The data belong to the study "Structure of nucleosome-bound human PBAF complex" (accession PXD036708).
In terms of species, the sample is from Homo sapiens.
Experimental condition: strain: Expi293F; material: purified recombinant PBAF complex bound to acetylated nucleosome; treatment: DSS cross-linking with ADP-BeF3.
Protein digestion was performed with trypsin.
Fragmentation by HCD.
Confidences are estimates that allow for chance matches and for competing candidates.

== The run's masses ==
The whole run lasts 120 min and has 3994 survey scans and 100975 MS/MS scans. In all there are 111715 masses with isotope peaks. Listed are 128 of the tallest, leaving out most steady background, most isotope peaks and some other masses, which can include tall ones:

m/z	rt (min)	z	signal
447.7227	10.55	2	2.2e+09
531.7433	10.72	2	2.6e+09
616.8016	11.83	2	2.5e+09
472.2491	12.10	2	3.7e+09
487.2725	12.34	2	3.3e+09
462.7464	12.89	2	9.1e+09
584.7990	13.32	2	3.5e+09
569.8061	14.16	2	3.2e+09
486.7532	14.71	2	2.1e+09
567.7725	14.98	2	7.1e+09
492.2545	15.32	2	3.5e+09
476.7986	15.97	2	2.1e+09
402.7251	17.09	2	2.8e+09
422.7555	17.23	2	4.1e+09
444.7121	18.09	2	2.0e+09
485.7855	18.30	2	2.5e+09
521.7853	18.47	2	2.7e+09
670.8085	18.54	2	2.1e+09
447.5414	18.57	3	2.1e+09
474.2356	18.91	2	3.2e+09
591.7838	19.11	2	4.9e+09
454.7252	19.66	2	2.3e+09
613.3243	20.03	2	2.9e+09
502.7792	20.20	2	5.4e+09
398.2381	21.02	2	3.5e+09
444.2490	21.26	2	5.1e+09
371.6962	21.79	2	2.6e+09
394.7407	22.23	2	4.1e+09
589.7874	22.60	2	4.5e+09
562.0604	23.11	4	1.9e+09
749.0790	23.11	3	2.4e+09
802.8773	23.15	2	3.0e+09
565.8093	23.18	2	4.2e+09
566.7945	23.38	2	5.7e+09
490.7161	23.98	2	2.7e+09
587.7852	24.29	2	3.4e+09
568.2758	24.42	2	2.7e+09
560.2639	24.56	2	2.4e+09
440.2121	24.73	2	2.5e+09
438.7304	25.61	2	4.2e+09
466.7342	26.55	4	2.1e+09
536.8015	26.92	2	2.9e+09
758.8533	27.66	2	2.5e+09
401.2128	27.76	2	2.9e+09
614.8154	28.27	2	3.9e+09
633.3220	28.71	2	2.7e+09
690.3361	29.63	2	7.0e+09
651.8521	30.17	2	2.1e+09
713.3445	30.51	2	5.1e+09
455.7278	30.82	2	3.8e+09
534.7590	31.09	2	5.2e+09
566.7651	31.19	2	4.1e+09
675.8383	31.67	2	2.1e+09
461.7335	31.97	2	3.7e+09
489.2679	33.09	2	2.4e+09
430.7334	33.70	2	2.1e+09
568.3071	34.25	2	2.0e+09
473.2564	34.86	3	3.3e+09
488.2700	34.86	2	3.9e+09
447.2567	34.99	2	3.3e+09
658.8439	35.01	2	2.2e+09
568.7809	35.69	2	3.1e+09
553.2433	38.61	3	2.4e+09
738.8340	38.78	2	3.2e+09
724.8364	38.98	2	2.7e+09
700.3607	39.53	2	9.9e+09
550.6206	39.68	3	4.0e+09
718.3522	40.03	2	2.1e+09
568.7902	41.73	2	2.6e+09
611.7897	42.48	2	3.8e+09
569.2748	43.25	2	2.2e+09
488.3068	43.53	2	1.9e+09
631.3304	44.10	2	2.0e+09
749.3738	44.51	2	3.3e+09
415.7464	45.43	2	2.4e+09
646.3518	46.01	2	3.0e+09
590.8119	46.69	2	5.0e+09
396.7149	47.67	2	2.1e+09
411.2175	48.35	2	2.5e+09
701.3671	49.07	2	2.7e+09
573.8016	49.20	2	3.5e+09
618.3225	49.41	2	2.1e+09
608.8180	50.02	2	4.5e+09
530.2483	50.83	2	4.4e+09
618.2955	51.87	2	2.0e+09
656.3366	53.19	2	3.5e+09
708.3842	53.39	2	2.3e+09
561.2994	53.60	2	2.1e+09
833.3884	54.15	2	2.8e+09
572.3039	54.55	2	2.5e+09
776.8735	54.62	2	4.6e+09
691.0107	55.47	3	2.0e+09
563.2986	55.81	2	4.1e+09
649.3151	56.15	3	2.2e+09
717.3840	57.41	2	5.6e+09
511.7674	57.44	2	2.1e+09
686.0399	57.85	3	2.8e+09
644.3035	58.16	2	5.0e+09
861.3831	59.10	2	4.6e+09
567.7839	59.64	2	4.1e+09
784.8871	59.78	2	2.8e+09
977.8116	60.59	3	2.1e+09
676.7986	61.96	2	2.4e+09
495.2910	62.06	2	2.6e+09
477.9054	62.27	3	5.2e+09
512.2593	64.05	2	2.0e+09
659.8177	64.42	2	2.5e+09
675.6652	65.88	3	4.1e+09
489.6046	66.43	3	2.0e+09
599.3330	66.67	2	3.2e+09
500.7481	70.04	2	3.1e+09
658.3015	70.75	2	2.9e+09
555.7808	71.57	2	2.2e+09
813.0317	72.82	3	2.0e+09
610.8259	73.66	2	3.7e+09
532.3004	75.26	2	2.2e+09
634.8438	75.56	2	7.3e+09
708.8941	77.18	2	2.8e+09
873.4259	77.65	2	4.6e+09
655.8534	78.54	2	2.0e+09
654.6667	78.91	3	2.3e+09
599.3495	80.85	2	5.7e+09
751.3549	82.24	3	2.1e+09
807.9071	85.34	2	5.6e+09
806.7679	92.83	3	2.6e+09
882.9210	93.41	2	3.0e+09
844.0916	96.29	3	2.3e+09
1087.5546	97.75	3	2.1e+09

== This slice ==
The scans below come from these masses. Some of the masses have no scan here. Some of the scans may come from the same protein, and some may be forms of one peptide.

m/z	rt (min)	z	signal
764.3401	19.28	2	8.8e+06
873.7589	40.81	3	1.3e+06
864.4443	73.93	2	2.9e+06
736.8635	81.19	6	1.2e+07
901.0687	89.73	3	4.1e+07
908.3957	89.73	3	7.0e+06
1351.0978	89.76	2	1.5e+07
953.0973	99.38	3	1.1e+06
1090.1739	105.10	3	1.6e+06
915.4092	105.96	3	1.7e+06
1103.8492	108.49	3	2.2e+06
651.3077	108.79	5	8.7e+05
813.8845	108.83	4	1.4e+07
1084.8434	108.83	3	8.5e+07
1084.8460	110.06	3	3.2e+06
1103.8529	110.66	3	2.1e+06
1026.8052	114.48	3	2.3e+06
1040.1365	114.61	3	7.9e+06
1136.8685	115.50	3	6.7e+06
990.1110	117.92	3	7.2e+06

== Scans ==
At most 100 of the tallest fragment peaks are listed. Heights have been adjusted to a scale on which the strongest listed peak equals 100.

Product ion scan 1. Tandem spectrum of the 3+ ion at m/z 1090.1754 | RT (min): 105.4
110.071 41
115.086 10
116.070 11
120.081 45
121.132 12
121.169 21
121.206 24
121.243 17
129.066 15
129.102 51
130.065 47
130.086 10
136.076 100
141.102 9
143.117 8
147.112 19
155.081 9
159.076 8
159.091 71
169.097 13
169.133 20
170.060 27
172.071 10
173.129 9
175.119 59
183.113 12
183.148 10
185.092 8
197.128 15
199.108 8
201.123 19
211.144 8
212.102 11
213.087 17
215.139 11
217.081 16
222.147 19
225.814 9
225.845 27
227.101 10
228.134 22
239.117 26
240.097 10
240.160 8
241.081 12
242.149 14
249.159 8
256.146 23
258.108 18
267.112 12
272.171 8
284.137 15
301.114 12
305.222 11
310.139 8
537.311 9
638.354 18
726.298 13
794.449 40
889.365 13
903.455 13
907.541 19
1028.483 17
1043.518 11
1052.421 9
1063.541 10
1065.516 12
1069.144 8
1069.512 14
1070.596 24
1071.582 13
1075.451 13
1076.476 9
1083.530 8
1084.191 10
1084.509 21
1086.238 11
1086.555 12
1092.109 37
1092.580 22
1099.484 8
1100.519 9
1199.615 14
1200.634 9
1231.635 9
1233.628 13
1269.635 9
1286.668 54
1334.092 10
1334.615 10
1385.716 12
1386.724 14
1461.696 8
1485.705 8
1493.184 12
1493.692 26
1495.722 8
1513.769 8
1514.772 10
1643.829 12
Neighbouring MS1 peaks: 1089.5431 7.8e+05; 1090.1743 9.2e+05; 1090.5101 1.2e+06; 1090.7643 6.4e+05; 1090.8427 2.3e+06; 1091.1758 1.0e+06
Ions assigned: {"175.12": "y1", "537.31": "y4", "638.35": "y5", "794.45": "y7", "907.54": "y8", "1070.60": "y9", "1199.62": "y10", "1286.67": "y11", "1385.72": "y12", "1513.77": "y13", "1493.18": "y25^2", "284.14": "b2", "726.30": "b6", "1075.45": "b9", "1269.64": "y11-NH3", "256.15": "a2", "1084.51": "parent-NH3^3", "310.14": "internal PPD", "120.08": "imm(F)", "136.08": "imm(Y)", "159.09": "imm(W)", "1386.72": "y12+i", "1493.69": "y25^2+i", "1514.77": "y13+i"}
Putative peptide: WPPDETGEYYM(ox)LQEQVSEYLGVTSFKR (high, 90%)

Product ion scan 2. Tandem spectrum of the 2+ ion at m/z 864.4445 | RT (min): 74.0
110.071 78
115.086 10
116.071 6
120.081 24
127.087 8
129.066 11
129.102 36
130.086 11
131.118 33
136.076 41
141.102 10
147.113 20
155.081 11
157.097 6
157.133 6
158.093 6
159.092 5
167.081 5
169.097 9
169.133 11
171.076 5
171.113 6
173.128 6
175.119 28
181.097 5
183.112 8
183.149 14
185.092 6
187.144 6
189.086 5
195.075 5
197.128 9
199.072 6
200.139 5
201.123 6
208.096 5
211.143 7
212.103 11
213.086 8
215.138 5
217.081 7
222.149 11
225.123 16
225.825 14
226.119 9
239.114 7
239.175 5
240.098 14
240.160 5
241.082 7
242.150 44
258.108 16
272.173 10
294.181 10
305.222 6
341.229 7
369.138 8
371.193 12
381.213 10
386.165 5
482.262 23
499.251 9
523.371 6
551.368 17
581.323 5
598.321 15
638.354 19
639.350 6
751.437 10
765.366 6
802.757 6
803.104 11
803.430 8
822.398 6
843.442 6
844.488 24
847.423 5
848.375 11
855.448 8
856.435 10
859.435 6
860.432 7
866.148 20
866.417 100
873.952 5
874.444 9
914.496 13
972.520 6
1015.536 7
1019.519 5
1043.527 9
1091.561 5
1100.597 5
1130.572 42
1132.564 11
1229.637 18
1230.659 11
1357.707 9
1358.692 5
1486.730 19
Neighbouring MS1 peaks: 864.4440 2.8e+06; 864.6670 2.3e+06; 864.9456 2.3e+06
Ions assigned: {"147.11": "y1", "294.18": "y2", "381.21": "y3", "482.26": "y4", "581.32": "y5", "638.35": "y6", "751.44": "y7", "914.50": "y8", "1043.53": "y9", "1130.57": "y10", "1229.64": "y11", "1357.71": "y12", "1486.73": "y13", "242.15": "b2", "371.19": "b3", "499.25": "b4", "598.32": "b5", "129.10": "y1-H2O", "130.09": "y1-NH3", "225.12": "b2-NH3", "855.45": "parent-H2O^2", "386.17": "internal QEQ", "120.08": "imm(F)", "136.08": "imm(Y)"}
Putative peptide: LQEQVSEYLGVTSFK (very high, 99%)

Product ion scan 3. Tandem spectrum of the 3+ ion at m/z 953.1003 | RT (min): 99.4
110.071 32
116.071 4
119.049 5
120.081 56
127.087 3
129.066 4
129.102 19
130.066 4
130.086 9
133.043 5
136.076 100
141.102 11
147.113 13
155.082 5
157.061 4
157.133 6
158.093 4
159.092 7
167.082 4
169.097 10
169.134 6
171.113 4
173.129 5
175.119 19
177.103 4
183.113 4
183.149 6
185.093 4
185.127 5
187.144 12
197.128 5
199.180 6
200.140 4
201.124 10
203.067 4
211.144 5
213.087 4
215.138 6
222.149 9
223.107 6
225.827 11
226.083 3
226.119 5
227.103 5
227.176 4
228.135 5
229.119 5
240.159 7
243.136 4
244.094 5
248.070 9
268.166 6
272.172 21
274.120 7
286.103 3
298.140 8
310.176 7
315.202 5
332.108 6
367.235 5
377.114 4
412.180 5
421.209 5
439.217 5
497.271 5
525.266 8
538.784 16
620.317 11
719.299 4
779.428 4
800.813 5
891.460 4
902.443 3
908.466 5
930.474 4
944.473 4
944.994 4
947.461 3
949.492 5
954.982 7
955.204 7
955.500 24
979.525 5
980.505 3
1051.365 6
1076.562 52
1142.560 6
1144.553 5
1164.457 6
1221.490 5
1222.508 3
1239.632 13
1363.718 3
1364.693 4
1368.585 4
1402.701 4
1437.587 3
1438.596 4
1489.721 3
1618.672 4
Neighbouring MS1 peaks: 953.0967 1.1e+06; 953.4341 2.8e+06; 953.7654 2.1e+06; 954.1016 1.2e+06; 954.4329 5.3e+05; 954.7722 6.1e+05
Ions assigned: {"147.11": "y1", "310.18": "y2", "439.22": "y3", "779.43": "y6", "908.47": "y7", "1076.56": "y9", "538.78": "y9^2", "1239.63": "y10", "620.32": "y10^2", "1402.70": "y11", "1489.72": "y12", "1368.59": "b12", "1618.67": "b14", "129.10": "y1-H2O", "130.09": "y1-NH3", "421.21": "y3-H2O", "1438.60": "b13-NH3", "719.30": "b13-H2O^2", "298.14": "internal PAE", "377.11": "internal SC(cam)E", "412.18": "internal PAEN", "525.27": "internal PAENL", "120.08": "imm(F)", "133.04": "imm(C(cam))", "136.08": "imm(Y)"}
Putative peptide: RSC(cam)ETSSQDLGFSYYPAENLIEYK (high, 90%)

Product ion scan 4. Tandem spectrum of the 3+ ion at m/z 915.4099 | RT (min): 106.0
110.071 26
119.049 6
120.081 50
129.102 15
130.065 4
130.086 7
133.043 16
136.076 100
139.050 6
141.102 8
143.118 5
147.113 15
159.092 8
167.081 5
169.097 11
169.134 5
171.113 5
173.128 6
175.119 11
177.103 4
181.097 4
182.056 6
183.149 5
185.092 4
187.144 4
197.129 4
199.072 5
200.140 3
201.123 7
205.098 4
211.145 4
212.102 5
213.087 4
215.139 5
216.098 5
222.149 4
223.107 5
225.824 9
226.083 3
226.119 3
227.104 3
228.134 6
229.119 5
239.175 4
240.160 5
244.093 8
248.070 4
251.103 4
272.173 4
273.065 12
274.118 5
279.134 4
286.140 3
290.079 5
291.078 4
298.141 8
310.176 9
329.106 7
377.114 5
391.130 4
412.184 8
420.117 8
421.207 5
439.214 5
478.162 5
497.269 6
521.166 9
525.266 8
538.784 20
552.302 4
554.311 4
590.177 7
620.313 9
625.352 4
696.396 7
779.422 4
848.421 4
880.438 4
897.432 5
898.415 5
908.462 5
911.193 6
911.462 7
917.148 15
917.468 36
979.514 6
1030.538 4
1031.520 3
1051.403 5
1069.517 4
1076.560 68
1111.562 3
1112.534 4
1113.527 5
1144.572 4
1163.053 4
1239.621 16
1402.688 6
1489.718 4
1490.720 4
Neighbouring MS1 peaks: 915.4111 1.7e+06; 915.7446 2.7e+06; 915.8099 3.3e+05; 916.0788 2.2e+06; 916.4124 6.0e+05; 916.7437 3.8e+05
Against scan 3, the neutral mass is about 113.07 Da lighter. Shared peaks include scan 3's y6, y7, y9, y9^2, y10, y10^2, y11 and y12.
Ions assigned: {"147.11": "y1", "310.18": "y2", "439.21": "y3", "552.30": "y4", "779.42": "y6", "908.46": "y7", "979.51": "y8", "1076.56": "y9", "538.78": "y9^2", "1239.62": "y10", "620.31": "y10^2", "1402.69": "y11", "1489.72": "y12", "1112.53": "y19^2", "1163.05": "y20^2", "291.08": "b2", "420.12": "b3", "521.17": "b4", "1051.40": "b9", "129.10": "y1-H2O", "130.09": "y1-NH3", "421.21": "y3-H2O", "273.07": "b2-H2O", "141.10": "internal PA-CO", "143.12": "internal LG-CO", "169.10": "internal PA", "171.11": "internal LG", "177.10": "internal GF-CO", "200.14": "internal NL-CO", "201.12": "internal DL-CO", "205.10": "internal GF", "216.10": "internal SQ", "223.11": "internal SY-CO", "228.13": "internal NL", "229.12": "internal DL", "244.09": "internal QD", "251.10": "internal SY", "286.14": "internal DLG", "290.08": "internal C(cam)E", "298.14": "internal PAE", "391.13": "internal C(cam)ET", "412.18": "internal PAEN", "478.16": "internal C(cam)ETS", "525.27": "internal PAENL", "120.08": "imm(F)", "133.04": "imm(C(cam))", "136.08": "imm(Y)", "1490.72": "y12+i"}
Putative peptide: (carb)-SC(cam)ETSSQDLGFSYYPAENLIEYK (high, 90%)

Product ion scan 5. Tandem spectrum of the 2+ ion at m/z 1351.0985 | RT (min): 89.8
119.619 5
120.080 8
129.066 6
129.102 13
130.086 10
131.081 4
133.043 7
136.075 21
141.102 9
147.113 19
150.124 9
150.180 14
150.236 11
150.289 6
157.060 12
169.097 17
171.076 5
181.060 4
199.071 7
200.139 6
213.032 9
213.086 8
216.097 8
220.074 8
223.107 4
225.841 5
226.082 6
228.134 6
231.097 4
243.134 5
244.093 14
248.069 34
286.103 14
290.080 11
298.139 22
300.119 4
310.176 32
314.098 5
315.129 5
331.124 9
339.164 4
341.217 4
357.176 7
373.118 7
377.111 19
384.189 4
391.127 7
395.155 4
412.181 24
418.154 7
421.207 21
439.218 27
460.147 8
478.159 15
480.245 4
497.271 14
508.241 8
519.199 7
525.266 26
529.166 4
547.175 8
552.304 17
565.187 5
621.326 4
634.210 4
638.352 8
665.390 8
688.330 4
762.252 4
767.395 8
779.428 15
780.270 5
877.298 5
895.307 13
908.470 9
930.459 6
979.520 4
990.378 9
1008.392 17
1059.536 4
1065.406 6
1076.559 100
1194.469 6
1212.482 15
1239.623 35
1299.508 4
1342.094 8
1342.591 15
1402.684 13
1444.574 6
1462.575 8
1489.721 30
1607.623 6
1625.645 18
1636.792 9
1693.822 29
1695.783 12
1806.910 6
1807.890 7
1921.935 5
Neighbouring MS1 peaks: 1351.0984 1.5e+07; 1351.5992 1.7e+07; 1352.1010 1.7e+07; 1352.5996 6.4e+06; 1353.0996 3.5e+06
Compared with scan 4, this peptide measures about 43.03 Da lighter. The peaks in common include that scan's y3, y4, y6, y7, y9, y10, y11 and y12. Shifted by that mass: scan 4's b9 to 1008.39.
Ions assigned: {"147.11": "y1", "310.18": "y2", "439.22": "y3", "552.30": "y4", "665.39": "y5", "779.43": "y6", "908.47": "y7", "1076.56": "y9", "1239.62": "y10", "1402.68": "y11", "1489.72": "y12", "1636.79": "y13", "1693.82": "y14", "1806.91": "y15", "1921.94": "y16", "248.07": "b2", "377.11": "b3", "478.16": "b4", "565.19": "b5", "895.31": "b8", "1008.39": "b9", "1065.41": "b10", "1212.48": "b11", "1299.51": "b12", "1462.58": "b13", "1625.65": "b14", "129.10": "y1-H2O", "130.09": "y1-NH3", "421.21": "y3-H2O", "1059.54": "y9-NH3", "460.15": "b4-H2O", "547.18": "b5-H2O", "634.21": "b6-H2O", "877.30": "b8-H2O", "990.38": "b9-H2O", "1194.47": "b11-H2O", "1444.57": "b13-H2O", "1607.62": "b14-H2O", "220.07": "a2", "1342.09": "parent-H2O^2", "1342.59": "parent-NH3^2", "141.10": "internal PA-CO", "169.10": "internal PA", "200.14": "internal NL-CO", "213.09": "internal ET-H2O", "216.10": "internal SQ", "228.13": "internal NL", "231.10": "internal ET", "243.13": "internal IE", "244.09": "internal QD", "290.08": "internal C(cam)E", "298.14": "internal PAE", "315.13": "internal AEN", "331.12": "internal SQD", "341.22": "internal NLI", "357.18": "internal QDL", "373.12": "internal C(cam)ET-H2O", "391.13": "internal C(cam)ET", "412.18": "internal PAEN", "418.15": "internal SSQD", "525.27": "internal PAENL", "638.35": "internal PAENLI", "120.08": "imm(F)", "133.04": "imm(C(cam))", "136.08": "imm(Y)"}
Putative peptide: SC(cam)ETSSQDLGFSYYPAENLIEYK (very high, 99%)

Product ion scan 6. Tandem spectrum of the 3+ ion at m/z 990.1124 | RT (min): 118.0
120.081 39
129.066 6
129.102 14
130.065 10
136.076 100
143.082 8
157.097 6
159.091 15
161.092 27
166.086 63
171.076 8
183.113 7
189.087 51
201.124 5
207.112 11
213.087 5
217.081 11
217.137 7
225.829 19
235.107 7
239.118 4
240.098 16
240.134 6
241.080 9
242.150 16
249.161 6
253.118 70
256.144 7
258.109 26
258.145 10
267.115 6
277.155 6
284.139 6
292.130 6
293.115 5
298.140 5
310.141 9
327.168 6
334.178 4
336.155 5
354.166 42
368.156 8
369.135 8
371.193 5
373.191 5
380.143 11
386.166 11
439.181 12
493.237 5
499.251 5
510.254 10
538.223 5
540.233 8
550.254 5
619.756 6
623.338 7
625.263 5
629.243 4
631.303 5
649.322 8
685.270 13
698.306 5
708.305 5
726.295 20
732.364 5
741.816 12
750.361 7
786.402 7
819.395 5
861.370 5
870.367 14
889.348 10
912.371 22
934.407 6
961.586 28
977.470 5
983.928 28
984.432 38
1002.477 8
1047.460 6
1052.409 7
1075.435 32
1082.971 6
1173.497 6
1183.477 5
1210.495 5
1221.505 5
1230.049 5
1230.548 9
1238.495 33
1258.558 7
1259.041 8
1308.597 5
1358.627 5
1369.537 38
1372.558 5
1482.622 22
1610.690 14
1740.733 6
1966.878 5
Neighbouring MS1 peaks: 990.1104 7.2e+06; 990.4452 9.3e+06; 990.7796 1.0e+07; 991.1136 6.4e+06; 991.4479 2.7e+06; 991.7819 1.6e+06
Ions assigned: {"166.09": "y1", "253.12": "y2", "354.17": "y3", "510.25": "y5", "623.34": "y6", "786.40": "y7", "1002.48": "y9", "284.14": "b2", "625.26": "b5", "912.37": "b8", "1075.44": "b9", "1238.50": "b10", "1369.54": "b11", "1482.62": "b12", "1610.69": "b13", "235.11": "y2-H2O", "336.16": "y3-H2O", "256.14": "a2", "1210.50": "a10", "984.43": "parent-NH3^3", "129.10": "internal GV-CO", "157.10": "internal GV", "161.09": "internal TS-CO", "171.08": "internal TS-H2O", "183.11": "internal VT-H2O", "189.09": "internal TS", "201.12": "internal VT", "213.09": "internal PD", "217.08": "internal SE", "240.10": "internal QE-H2O", "240.13": "internal GVT-H2O", "242.15": "internal LQ", "249.16": "internal YL-CO", "258.11": "internal QE", "258.15": "internal GVT", "277.16": "internal YL", "293.12": "internal EY", "310.14": "internal PPD", "334.18": "internal YLG", "368.16": "internal QEQ-H2O", "371.19": "internal LQE", "373.19": "internal MLQ", "380.14": "internal SEY", "386.17": "internal QEQ", "439.18": "internal PPDE", "499.25": "internal LQEQ", "540.23": "internal PPDET", "629.24": "internal PDETGE", "120.08": "imm(F)", "136.08": "imm(Y)", "159.09": "imm(W)"}
Putative peptide: WPPDETGEYYMLQEQVSEYLGVTSF (very high, 99%)

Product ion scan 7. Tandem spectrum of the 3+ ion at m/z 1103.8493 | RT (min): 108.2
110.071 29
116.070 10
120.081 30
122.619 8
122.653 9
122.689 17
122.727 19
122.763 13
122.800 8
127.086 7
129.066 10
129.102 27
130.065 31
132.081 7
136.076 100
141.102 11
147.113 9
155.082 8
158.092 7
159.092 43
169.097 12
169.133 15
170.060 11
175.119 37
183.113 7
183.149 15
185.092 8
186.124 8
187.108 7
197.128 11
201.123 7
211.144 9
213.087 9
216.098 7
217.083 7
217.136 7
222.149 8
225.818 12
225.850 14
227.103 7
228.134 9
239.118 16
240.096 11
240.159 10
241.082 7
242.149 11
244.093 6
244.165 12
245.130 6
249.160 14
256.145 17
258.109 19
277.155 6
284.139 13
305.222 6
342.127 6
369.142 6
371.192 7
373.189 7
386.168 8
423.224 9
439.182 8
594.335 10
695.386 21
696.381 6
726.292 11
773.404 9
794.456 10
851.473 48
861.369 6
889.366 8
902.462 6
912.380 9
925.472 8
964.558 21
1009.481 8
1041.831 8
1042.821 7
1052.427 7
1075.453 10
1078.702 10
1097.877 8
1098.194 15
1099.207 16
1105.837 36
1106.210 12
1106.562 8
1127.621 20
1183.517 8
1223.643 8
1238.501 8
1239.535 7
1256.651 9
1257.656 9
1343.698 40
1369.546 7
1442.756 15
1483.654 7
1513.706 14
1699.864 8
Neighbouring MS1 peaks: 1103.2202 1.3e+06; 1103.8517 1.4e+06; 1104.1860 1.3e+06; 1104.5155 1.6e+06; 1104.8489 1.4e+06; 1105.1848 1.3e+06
Against scan 1, the neutral mass is about 41.02 Da heavier. Shared peaks include that scan's b2 and y1. Shifted by that mass, divided by the ion's charge: that scan's y25^2 to 1513.71.
Ions assigned: {"175.12": "y1", "594.34": "y4", "695.39": "y5", "794.46": "y6", "851.47": "y7", "964.56": "y8", "1127.62": "y9", "1256.65": "y10", "1343.70": "y11", "1442.76": "y12", "1699.86": "y14", "1513.71": "y25^2", "1009.48": "y25^3", "1041.83": "y26^3", "284.14": "b2", "912.38": "b8", "1238.50": "b10", "1369.55": "b11", "158.09": "y1-NH3", "256.15": "a2", "342.13": "internal PDE", "371.19": "internal LQE", "373.19": "internal MLQ", "386.17": "internal QEQ", "439.18": "internal PPDE", "120.08": "imm(F)", "136.08": "imm(Y)", "159.09": "imm(W)", "1257.66": "y10+i"}
Putative peptide: WPPDETGEYYMLQEQVSEYLGVTSFK(cam)R (moderate, 70%)

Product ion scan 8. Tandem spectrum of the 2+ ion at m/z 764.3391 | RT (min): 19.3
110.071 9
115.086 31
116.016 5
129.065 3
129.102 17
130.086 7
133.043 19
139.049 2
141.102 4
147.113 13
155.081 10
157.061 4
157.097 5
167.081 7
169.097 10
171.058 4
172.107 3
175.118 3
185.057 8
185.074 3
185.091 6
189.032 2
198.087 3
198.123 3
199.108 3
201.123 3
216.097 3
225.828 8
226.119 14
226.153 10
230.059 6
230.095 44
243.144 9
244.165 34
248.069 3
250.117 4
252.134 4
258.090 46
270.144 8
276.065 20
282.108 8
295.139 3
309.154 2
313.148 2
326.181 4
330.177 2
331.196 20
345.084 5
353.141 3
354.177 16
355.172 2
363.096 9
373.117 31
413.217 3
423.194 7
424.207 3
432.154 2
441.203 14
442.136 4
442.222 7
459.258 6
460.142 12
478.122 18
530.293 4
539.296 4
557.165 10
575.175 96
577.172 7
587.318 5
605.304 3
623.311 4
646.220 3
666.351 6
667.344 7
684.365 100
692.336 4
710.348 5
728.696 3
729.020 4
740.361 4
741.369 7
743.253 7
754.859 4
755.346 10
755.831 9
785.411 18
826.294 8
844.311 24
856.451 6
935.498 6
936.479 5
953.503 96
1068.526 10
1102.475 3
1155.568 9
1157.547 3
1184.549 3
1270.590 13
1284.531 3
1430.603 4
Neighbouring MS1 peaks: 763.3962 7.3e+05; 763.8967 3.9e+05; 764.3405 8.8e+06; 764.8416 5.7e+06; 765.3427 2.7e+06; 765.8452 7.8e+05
Ions assigned: {"147.11": "y1", "244.17": "y2", "331.20": "y3", "459.26": "y4", "530.29": "y5", "587.32": "y6", "684.37": "y7", "785.41": "y8", "856.45": "y9", "953.50": "y10", "1068.53": "y11", "1155.57": "y12", "1270.59": "y13", "1430.60": "y14", "258.09": "b2", "373.12": "b3", "575.18": "b5", "844.31": "b8", "129.10": "y1-H2O", "130.09": "y1-NH3", "226.15": "y2-H2O", "666.35": "y7-H2O", "667.34": "y7-NH3", "935.50": "y10-H2O", "936.48": "y10-NH3", "442.14": "b4-H2O", "557.17": "b5-H2O", "826.29": "b8-H2O", "230.10": "a2", "755.83": "parent-NH3^2", "129.07": "internal GA", "141.10": "internal PA-CO", "155.08": "internal PG", "157.10": "internal SP-CO", "167.08": "internal SP-H2O", "169.10": "internal PA", "185.09": "internal SP", "198.09": "internal QS-H2O", "199.11": "internal TP", "216.10": "internal QS", "226.12": "internal PGA", "248.07": "internal C(cam)D-CO", "252.13": "internal PAT-H2O", "270.14": "internal PAT", "276.07": "internal C(cam)D", "295.14": "internal QSP-H2O", "313.15": "internal QSP", "345.08": "internal C(cam)DS-H2O", "354.18": "internal PGAQ", "363.10": "internal C(cam)DS", "478.12": "internal C(cam)DSD", "133.04": "imm(C(cam))"}
Putative peptide: PC(cam)DSDPATPGAQSPK (very high, 99%)

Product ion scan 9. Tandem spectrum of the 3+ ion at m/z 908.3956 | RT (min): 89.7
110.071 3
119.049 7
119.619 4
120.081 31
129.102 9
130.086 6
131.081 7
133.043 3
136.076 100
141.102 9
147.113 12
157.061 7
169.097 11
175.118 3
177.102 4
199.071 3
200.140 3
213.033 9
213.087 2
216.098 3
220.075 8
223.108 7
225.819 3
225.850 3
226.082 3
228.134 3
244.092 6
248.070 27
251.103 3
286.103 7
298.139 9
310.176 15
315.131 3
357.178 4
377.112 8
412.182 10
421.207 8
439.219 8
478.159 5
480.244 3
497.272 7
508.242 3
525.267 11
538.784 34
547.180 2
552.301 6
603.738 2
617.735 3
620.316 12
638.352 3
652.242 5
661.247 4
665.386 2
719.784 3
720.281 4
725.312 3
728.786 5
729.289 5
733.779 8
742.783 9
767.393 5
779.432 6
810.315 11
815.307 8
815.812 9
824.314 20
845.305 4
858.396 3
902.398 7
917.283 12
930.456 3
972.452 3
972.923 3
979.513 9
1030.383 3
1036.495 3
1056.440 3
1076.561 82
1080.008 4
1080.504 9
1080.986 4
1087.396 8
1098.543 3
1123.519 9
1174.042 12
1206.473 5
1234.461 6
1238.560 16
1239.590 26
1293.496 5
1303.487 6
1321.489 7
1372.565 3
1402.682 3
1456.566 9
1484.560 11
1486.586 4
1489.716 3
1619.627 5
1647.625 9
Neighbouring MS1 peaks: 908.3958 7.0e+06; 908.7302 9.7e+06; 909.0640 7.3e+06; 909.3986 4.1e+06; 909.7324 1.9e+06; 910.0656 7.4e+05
Relative to scan 5, this peptide measures about 21.98 Da heavier. Recurring here: that scan's y2, y3, y4, y5, y6, y9, y11 and y12. Moved by the same mass: scan 5's b8 to 917.28, b9 to 1030.38, b10 to 1087.40, b11 to 1234.46, b12 to 1321.49.
Ions assigned: {"147.11": "y1", "310.18": "y2", "439.22": "y3", "552.30": "y4", "665.39": "y5", "779.43": "y6", "979.51": "y8", "1076.56": "y9", "538.78": "y9^2", "620.32": "y10^2", "1402.68": "y11", "1489.72": "y12", "972.45": "y16^2", "1036.50": "y17^2", "1080.01": "y18^2", "1123.52": "y19^2", "1174.04": "y20^2", "1238.56": "y21^2", "248.07": "b2", "377.11": "b3", "478.16": "b4", "917.28": "b8", "1030.38": "b9", "1087.40": "b10", "1234.46": "b11", "1321.49": "b12", "1484.56": "b13", "1647.63": "b14", "129.10": "y1-H2O", "130.09": "y1-NH3", "421.21": "y3-H2O", "547.18": "b5-H2O", "1303.49": "b12-H2O", "220.08": "a2", "1206.47": "a11", "1293.50": "a12", "1456.57": "a13", "1619.63": "a14", "902.40": "parent-H2O^3", "141.10": "internal PA-CO", "169.10": "internal PA", "200.14": "internal NL-CO", "216.10": "internal SQ", "223.11": "internal SY-CO", "226.08": "internal EN-H2O", "228.13": "internal NL", "244.09": "internal EN", "251.10": "internal SY", "298.14": "internal PAE", "315.13": "internal AEN", "357.18": "internal ENL", "412.18": "internal PAEN", "525.27": "internal PAENL", "638.35": "internal PAENLI", "120.08": "imm(F)", "133.04": "imm(C(cam))", "136.08": "imm(Y)", "1080.50": "y18^2+i"}
Putative peptide: SC(cam)ETSSQDLGFSYYPAENLIEYK + a sodium ion in place of a proton (+21.982 Da) (site open) (high, 90%)

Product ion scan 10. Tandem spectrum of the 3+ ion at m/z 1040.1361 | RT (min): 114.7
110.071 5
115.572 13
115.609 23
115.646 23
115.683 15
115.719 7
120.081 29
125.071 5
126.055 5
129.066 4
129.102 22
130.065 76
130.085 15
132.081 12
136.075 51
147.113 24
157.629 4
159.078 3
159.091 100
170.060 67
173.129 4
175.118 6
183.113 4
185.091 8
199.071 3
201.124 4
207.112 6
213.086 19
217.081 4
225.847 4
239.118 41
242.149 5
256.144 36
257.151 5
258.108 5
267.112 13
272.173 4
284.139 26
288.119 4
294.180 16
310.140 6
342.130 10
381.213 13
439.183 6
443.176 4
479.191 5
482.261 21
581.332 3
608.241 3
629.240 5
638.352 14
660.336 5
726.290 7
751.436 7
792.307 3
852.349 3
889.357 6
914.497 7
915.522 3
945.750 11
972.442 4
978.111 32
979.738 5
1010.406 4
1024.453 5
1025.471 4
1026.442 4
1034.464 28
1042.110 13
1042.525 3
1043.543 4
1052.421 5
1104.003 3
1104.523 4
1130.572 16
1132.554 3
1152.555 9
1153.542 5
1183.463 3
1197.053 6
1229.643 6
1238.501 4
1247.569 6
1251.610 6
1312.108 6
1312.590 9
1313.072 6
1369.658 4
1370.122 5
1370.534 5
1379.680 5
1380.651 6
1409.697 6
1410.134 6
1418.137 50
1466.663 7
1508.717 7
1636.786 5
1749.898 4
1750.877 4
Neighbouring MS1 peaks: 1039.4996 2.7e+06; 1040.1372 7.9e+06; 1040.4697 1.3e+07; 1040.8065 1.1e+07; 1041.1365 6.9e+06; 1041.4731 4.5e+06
Compared with scan 2, this peptide measures about 1390.51 Da heavier. Shared peaks include that scan's y4, y5, y6, y7, y8, y9, y10 and y11.
Ions assigned: {"147.11": "y1", "294.18": "y2", "381.21": "y3", "482.26": "y4", "581.33": "y5", "638.35": "y6", "751.44": "y7", "914.50": "y8", "1043.54": "y9", "1130.57": "y10", "1229.64": "y11", "1508.72": "y13", "1636.79": "y14", "1197.05": "y20^2", "1247.57": "y21^2", "1312.11": "y22^2", "1418.14": "y24^2", "1466.66": "y25^2", "978.11": "y25^3", "284.14": "b2", "1238.50": "b10", "129.10": "y1-H2O", "130.09": "y1-NH3", "256.14": "a2", "1034.46": "parent-NH3^3", "159.08": "internal TG", "173.13": "internal VT-CO", "183.11": "internal VT-H2O", "185.09": "internal PD-CO", "199.07": "internal SE-H2O", "201.12": "internal VT", "213.09": "internal PD", "217.08": "internal SE", "242.15": "internal LQ", "288.12": "internal ETG", "310.14": "internal PPD", "342.13": "internal PDE", "439.18": "internal PPDE", "443.18": "internal PDET", "629.24": "internal PDETGE", "120.08": "imm(F)", "136.08": "imm(Y)", "159.09": "imm(W)"}
Putative peptide: WPPDETGEYYMLQEQVSEYLGVTSFK and a sodium ion in place of a proton (+21.982 Da), position not fixed by the fragments (high, 90%)

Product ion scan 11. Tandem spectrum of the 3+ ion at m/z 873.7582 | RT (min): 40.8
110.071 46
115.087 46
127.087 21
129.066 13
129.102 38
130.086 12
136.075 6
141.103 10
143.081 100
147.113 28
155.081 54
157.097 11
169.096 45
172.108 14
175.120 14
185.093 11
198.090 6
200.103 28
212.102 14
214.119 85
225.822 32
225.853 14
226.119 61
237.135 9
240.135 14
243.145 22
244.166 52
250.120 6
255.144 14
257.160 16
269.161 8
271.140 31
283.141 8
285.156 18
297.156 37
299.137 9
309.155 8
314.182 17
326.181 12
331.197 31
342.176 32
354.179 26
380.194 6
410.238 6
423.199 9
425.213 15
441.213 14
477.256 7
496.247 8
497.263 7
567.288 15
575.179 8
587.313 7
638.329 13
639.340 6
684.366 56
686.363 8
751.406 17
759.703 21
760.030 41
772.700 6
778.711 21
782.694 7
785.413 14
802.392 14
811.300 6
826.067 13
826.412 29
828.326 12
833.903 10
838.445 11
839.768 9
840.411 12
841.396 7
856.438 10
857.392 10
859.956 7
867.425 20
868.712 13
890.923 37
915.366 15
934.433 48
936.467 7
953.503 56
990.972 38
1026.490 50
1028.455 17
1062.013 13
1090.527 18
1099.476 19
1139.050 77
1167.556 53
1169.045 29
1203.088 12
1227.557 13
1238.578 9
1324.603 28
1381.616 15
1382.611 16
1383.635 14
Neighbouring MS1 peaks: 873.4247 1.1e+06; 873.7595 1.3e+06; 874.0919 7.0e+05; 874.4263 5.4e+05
Ions assigned: {"147.11": "y1", "244.17": "y2", "331.20": "y3", "587.31": "y6", "684.37": "y7", "785.41": "y8", "953.50": "y10", "477.26": "y10^2", "890.92": "y17^2", "934.43": "y18^2", "990.97": "y19^2", "1026.49": "y20^2", "1062.01": "y21^2", "1090.53": "y22^2", "1139.05": "y23^2", "1167.56": "y24^2", "1203.09": "y25^2", "802.39": "y25^3", "826.07": "y26^3", "143.08": "b2", "214.12": "b3", "285.16": "b4", "342.18": "b5", "496.25": "b7", "567.29": "b8", "638.33": "b9", "751.41": "b10", "838.45": "b11", "129.10": "y1-H2O", "130.09": "y1-NH3", "157.10": "y3-H2O^2", "936.47": "y10-NH3", "115.09": "a2", "257.16": "a4", "314.18": "a5", "867.43": "parent-H2O^3", "127.09": "internal GP-CO", "129.07": "internal AG", "141.10": "internal PA-CO", "155.08": "internal GP", "169.10": "internal PA", "172.11": "internal AQ-CO", "185.09": "internal SP", "200.10": "internal AQ", "212.10": "internal GPG", "226.12": "internal AGP", "271.14": "internal AAAG", "283.14": "internal AGPG", "297.16": "internal AAGP", "354.18": "internal PGAQ", "410.24": "internal PGAAL", "575.18": "internal PC(cam)DSD"}
Putative peptide: AAAAGPGAALSPRPC(cam)DSDPATPGAQSPK via the M+1 peak (very high, 99%)

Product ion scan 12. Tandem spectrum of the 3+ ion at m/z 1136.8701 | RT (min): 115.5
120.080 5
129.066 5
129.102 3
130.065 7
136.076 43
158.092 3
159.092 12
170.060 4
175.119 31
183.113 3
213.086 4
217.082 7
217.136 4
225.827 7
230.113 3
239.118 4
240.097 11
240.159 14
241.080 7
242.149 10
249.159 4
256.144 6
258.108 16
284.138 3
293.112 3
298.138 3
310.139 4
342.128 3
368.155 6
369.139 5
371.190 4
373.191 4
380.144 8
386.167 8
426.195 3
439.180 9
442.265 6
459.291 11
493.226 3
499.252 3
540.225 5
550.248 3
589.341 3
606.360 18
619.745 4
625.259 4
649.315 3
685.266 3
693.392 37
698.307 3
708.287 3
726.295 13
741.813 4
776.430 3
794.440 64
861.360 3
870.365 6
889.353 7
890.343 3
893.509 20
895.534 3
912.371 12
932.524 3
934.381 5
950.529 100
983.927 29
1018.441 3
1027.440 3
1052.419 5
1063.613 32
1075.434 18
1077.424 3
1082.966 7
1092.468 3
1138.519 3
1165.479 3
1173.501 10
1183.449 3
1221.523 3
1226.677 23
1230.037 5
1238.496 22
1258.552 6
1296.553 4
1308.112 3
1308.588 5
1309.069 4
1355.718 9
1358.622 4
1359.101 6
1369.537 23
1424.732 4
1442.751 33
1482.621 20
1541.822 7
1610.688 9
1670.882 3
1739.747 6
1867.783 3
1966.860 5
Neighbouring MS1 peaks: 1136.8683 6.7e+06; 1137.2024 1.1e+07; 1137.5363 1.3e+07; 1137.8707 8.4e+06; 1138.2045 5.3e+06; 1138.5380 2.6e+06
Relative to scan 6, the neutral mass is about 440.27 Da heavier. Shared peaks include scan 6's b2, b5, b8, b9, b10, b11, b12 and b13. Shifted by that mass: scan 6's y1 to 606.36 (y4 here), y2 to 693.39 (y5 here), y3 to 794.44 (y6 here), y5 to 950.53 (y8 here), y6 to 1063.61 (y9 here).
Ions assigned: {"606.36": "y4", "693.39": "y5", "794.44": "y6", "893.51": "y7", "950.53": "y8", "1063.61": "y9", "1226.68": "y10", "1355.72": "y11", "1442.75": "y12", "1541.82": "y13", "284.14": "b2", "625.26": "b5", "726.30": "b6", "912.37": "b8", "1075.43": "b9", "1238.50": "b10", "1369.54": "b11", "1482.62": "b12", "1610.69": "b13", "1739.75": "b14", "1867.78": "b15", "1966.86": "b16", "129.10": "y1-H2O", "589.34": "y4-NH3", "776.43": "y6-H2O", "932.52": "y8-H2O", "1424.73": "y12-H2O", "708.29": "b6-H2O", "256.14": "a2", "698.31": "a6", "213.09": "internal PD", "217.08": "internal SE", "230.11": "internal QE-CO", "240.10": "internal QE-H2O", "242.15": "internal LQ", "258.11": "internal QE", "293.11": "internal EY", "310.14": "internal PPD", "342.13": "internal PDE", "368.16": "internal QEQ-H2O", "371.19": "internal LQE", "373.19": "internal MLQ", "380.14": "internal SEY", "386.17": "internal QEQ", "439.18": "internal PPDE", "493.23": "internal SEYL", "499.25": "internal LQEQ", "540.23": "internal PPDET", "120.08": "imm(F)", "136.08": "imm(Y)", "159.09": "imm(W)"}
Putative peptide: WPPDETGEYYMLQEQVSEYLGVTSFK(fo)RK (high, 90%)

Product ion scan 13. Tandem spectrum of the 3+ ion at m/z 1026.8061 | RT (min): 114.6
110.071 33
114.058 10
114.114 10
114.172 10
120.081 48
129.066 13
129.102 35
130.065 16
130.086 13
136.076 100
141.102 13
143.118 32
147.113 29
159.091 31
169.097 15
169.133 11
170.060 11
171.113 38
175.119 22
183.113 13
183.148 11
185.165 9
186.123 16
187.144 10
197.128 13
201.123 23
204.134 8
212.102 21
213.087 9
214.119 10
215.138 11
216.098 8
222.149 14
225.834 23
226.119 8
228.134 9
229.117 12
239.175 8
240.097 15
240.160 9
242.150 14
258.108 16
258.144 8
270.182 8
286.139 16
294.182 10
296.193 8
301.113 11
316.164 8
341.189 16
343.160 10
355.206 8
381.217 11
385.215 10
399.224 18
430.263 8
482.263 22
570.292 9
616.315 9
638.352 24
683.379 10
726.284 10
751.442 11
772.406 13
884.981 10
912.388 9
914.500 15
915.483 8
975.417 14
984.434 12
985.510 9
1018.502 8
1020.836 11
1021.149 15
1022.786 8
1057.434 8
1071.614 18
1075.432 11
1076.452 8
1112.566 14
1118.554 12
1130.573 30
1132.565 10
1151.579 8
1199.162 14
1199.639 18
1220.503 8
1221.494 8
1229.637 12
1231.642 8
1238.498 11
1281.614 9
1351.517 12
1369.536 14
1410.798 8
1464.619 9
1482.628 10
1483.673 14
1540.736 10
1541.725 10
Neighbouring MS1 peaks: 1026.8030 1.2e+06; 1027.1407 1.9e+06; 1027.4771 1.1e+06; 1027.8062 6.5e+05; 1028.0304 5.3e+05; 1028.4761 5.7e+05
Ions assigned: -
Putative peptide: no reliable match

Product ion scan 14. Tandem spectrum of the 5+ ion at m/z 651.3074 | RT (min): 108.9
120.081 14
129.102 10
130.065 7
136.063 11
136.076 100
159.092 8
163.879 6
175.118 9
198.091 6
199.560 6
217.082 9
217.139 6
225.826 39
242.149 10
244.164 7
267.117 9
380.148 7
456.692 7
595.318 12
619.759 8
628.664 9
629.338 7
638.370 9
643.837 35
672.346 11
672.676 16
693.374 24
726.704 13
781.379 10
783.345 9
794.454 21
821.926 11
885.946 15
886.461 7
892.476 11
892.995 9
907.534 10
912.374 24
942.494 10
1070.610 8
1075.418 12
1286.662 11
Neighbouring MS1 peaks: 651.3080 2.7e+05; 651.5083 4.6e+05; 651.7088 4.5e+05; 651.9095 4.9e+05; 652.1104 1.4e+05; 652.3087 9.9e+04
Relative to scan 1, this peptide measures about 16.00 Da lighter. Recurring here: scan 1's y1, y5, y7, y8, y9 and y11.
Ions assigned: {"175.12": "y1", "638.37": "y5", "794.45": "y7", "907.53": "y8", "1070.61": "y9", "1286.66": "y11", "643.84": "y11^2", "693.37": "y12^2", "821.93": "y14^2", "885.95": "y15^2", "942.49": "y16^2", "628.66": "y16^3", "672.35": "y17^3", "726.70": "y18^3", "783.35": "b7", "912.37": "b8", "1075.42": "b9", "217.08": "internal SE", "242.15": "internal LQ", "120.08": "imm(F)", "136.08": "imm(Y)", "159.09": "imm(W)", "672.68": "y17^3+i"}
Putative peptide: WPPDETGEYYMLQEQVSEYLGVTSFKR (very high, 99%)

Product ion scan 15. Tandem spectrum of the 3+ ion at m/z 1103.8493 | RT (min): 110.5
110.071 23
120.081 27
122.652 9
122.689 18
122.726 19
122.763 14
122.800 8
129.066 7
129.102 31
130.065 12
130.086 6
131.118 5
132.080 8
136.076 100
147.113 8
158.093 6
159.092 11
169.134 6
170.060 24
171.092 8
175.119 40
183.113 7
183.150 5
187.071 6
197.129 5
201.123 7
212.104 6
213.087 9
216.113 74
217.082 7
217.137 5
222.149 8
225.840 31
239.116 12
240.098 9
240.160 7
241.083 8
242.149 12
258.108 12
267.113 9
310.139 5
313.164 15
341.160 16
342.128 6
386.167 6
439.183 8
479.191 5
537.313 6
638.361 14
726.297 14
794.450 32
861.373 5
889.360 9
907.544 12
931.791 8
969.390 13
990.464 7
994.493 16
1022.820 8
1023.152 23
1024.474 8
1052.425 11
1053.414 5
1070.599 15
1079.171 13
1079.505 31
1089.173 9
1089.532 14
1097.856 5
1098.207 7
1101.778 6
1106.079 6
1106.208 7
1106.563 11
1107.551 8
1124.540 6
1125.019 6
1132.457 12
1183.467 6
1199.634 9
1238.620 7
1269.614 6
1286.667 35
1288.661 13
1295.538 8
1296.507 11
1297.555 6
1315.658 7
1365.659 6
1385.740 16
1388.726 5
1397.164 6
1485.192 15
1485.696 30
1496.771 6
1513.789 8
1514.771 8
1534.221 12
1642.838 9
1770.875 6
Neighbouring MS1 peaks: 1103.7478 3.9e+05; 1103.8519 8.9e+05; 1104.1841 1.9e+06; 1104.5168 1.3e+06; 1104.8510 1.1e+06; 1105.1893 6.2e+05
Compared with scan 14, the neutral mass is about 57.03 Da heavier. Shared peaks include scan 14's y1, y5, y7, y8, y9 and y11. Moved by the same mass: that scan's b8 to 969.39, b9 to 1132.46.
Ions assigned: {"175.12": "y1", "537.31": "y4", "638.36": "y5", "794.45": "y7", "907.54": "y8", "1070.60": "y9", "1199.63": "y10", "1286.67": "y11", "1385.74": "y12", "1513.79": "y13", "1642.84": "y14", "1770.88": "y15", "1089.53": "y18^2", "1485.19": "y25^2", "990.46": "y25^3", "1022.82": "y26^3", "341.16": "b2", "969.39": "b8", "1132.46": "b9", "158.09": "y1-NH3", "1496.77": "y13-NH3", "216.11": "a1", "313.16": "a2", "1097.86": "parent-H2O^3", "183.11": "internal VT-H2O", "187.07": "internal GE", "201.12": "internal VT", "213.09": "internal PD", "217.08": "internal SE", "240.10": "internal QE-H2O", "242.15": "internal LQ", "258.11": "internal QE", "310.14": "internal PPD", "342.13": "internal PDE", "386.17": "internal QEQ", "439.18": "internal PPDE", "120.08": "imm(F)", "136.08": "imm(Y)", "159.09": "imm(W)", "1023.15": "y26^3+i", "1485.70": "y25^2+i"}
Putative peptide: (cam)-WPPDETGEYYMLQEQVSEYLGVTSFKR (moderate, 65%)

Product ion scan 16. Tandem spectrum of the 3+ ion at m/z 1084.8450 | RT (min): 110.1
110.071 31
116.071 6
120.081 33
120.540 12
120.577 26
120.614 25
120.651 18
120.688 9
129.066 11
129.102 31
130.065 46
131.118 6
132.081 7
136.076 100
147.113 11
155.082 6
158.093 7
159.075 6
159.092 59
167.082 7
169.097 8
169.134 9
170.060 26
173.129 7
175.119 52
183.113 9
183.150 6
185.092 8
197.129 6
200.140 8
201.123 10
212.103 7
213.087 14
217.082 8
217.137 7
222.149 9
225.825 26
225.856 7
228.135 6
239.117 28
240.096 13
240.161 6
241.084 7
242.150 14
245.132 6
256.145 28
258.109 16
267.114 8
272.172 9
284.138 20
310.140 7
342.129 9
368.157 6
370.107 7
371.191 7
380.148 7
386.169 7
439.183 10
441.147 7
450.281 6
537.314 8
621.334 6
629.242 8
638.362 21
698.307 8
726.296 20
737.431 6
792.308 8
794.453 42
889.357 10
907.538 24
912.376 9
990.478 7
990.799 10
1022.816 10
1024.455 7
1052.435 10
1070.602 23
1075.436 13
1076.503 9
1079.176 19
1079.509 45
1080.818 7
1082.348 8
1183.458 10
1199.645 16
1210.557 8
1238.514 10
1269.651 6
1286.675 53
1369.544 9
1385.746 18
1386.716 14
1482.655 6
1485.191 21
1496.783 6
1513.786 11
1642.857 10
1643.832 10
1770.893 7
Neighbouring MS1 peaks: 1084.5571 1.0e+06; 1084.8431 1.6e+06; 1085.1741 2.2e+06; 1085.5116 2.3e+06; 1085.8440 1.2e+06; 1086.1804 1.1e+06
Same neutral mass as scan 14, at another charge. Recurring here: that scan's b8, b9, y1, y5, y7, y8, y9 and y11.
Ions assigned: {"175.12": "y1", "450.28": "y3", "537.31": "y4", "638.36": "y5", "737.43": "y6", "794.45": "y7", "907.54": "y8", "1070.60": "y9", "1199.65": "y10", "1286.68": "y11", "1385.75": "y12", "1513.79": "y13", "1642.86": "y14", "1770.89": "y15", "1485.19": "y25^2", "1022.82": "y26^3", "284.14": "b2", "912.38": "b8", "1075.44": "b9", "1238.51": "b10", "1369.54": "b11", "158.09": "y1-NH3", "621.33": "y5-NH3", "1269.65": "y11-NH3", "1496.78": "y13-NH3", "256.15": "a2", "1079.18": "parent-NH3^3", "159.08": "internal TG", "173.13": "internal VT-CO", "183.11": "internal VT-H2O", "185.09": "internal PD-CO", "200.14": "internal QV-CO", "201.12": "internal VT", "213.09": "internal PD", "217.08": "internal SE", "217.14": "internal ML-CO", "228.14": "internal QV", "240.10": "internal QE-H2O", "242.15": "internal LQ", "245.13": "internal ML", "258.11": "internal QE", "310.14": "internal PPD", "342.13": "internal PDE", "368.16": "internal QEQ-H2O", "371.19": "internal LQE", "380.15": "internal SEY", "386.17": "internal QEQ", "439.18": "internal PPDE", "629.24": "internal PDETGE", "120.08": "imm(F)", "136.08": "imm(Y)", "159.09": "imm(W)", "1079.51": "parent-NH3^3+i"}
Putative peptide: WPPDETGEYYMLQEQVSEYLGVTSFKR (very high, 99%)

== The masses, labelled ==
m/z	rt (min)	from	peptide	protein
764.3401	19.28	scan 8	PC(cam)DSDPATPGAQSPK	PHF10
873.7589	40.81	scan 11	AAAAGPGAALSPRPC(cam)DSDPATPGAQSPK via the M+1 peak	PHF10
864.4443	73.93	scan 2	LQEQVSEYLGVTSFK	PHF10
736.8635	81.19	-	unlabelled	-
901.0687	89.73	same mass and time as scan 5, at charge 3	SC(cam)ETSSQDLGFSYYPAENLIEYK	PHF10
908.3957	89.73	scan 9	SC(cam)ETSSQDLGFSYYPAENLIEYK + a sodium ion in place of a proton (+21.982 Da) (site open)	PHF10
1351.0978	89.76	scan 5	SC(cam)ETSSQDLGFSYYPAENLIEYK	PHF10
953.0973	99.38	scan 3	RSC(cam)ETSSQDLGFSYYPAENLIEYK	PHF10
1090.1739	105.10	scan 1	WPPDETGEYYM(ox)LQEQVSEYLGVTSFKR	PHF10
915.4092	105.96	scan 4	(carb)-SC(cam)ETSSQDLGFSYYPAENLIEYK	PHF10
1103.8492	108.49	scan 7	WPPDETGEYYMLQEQVSEYLGVTSFK(cam)R (uncertain)	PHF10, if the peptide is right
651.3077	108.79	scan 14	WPPDETGEYYMLQEQVSEYLGVTSFKR	PHF10
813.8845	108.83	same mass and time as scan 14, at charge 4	WPPDETGEYYMLQEQVSEYLGVTSFKR	PHF10
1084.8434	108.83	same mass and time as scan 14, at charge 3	WPPDETGEYYMLQEQVSEYLGVTSFKR	PHF10
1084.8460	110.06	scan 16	WPPDETGEYYMLQEQVSEYLGVTSFKR	PHF10
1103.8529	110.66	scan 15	(cam)-WPPDETGEYYMLQEQVSEYLGVTSFKR (uncertain)	PHF10, if the peptide is right
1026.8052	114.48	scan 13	unlabelled	-
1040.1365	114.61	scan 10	WPPDETGEYYMLQEQVSEYLGVTSFK and a sodium ion in place of a proton (+21.982 Da), position not fixed by the fragments	PHF10
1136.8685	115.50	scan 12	WPPDETGEYYMLQEQVSEYLGVTSFK(fo)RK	PHF10
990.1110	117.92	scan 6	WPPDETGEYYMLQEQVSEYLGVTSF	PHF10

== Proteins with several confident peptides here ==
- Scans 1, 2, 3, 4, 5, 6, 8, 9, 10, 11, 12, 14 and 16: 9 peptides of PHD finger protein 10 (PHF10, Q8WUB8). These scans cover residues 2-29 and 55-106 of its 498 residues. Scans 7 and 15 may belong here too.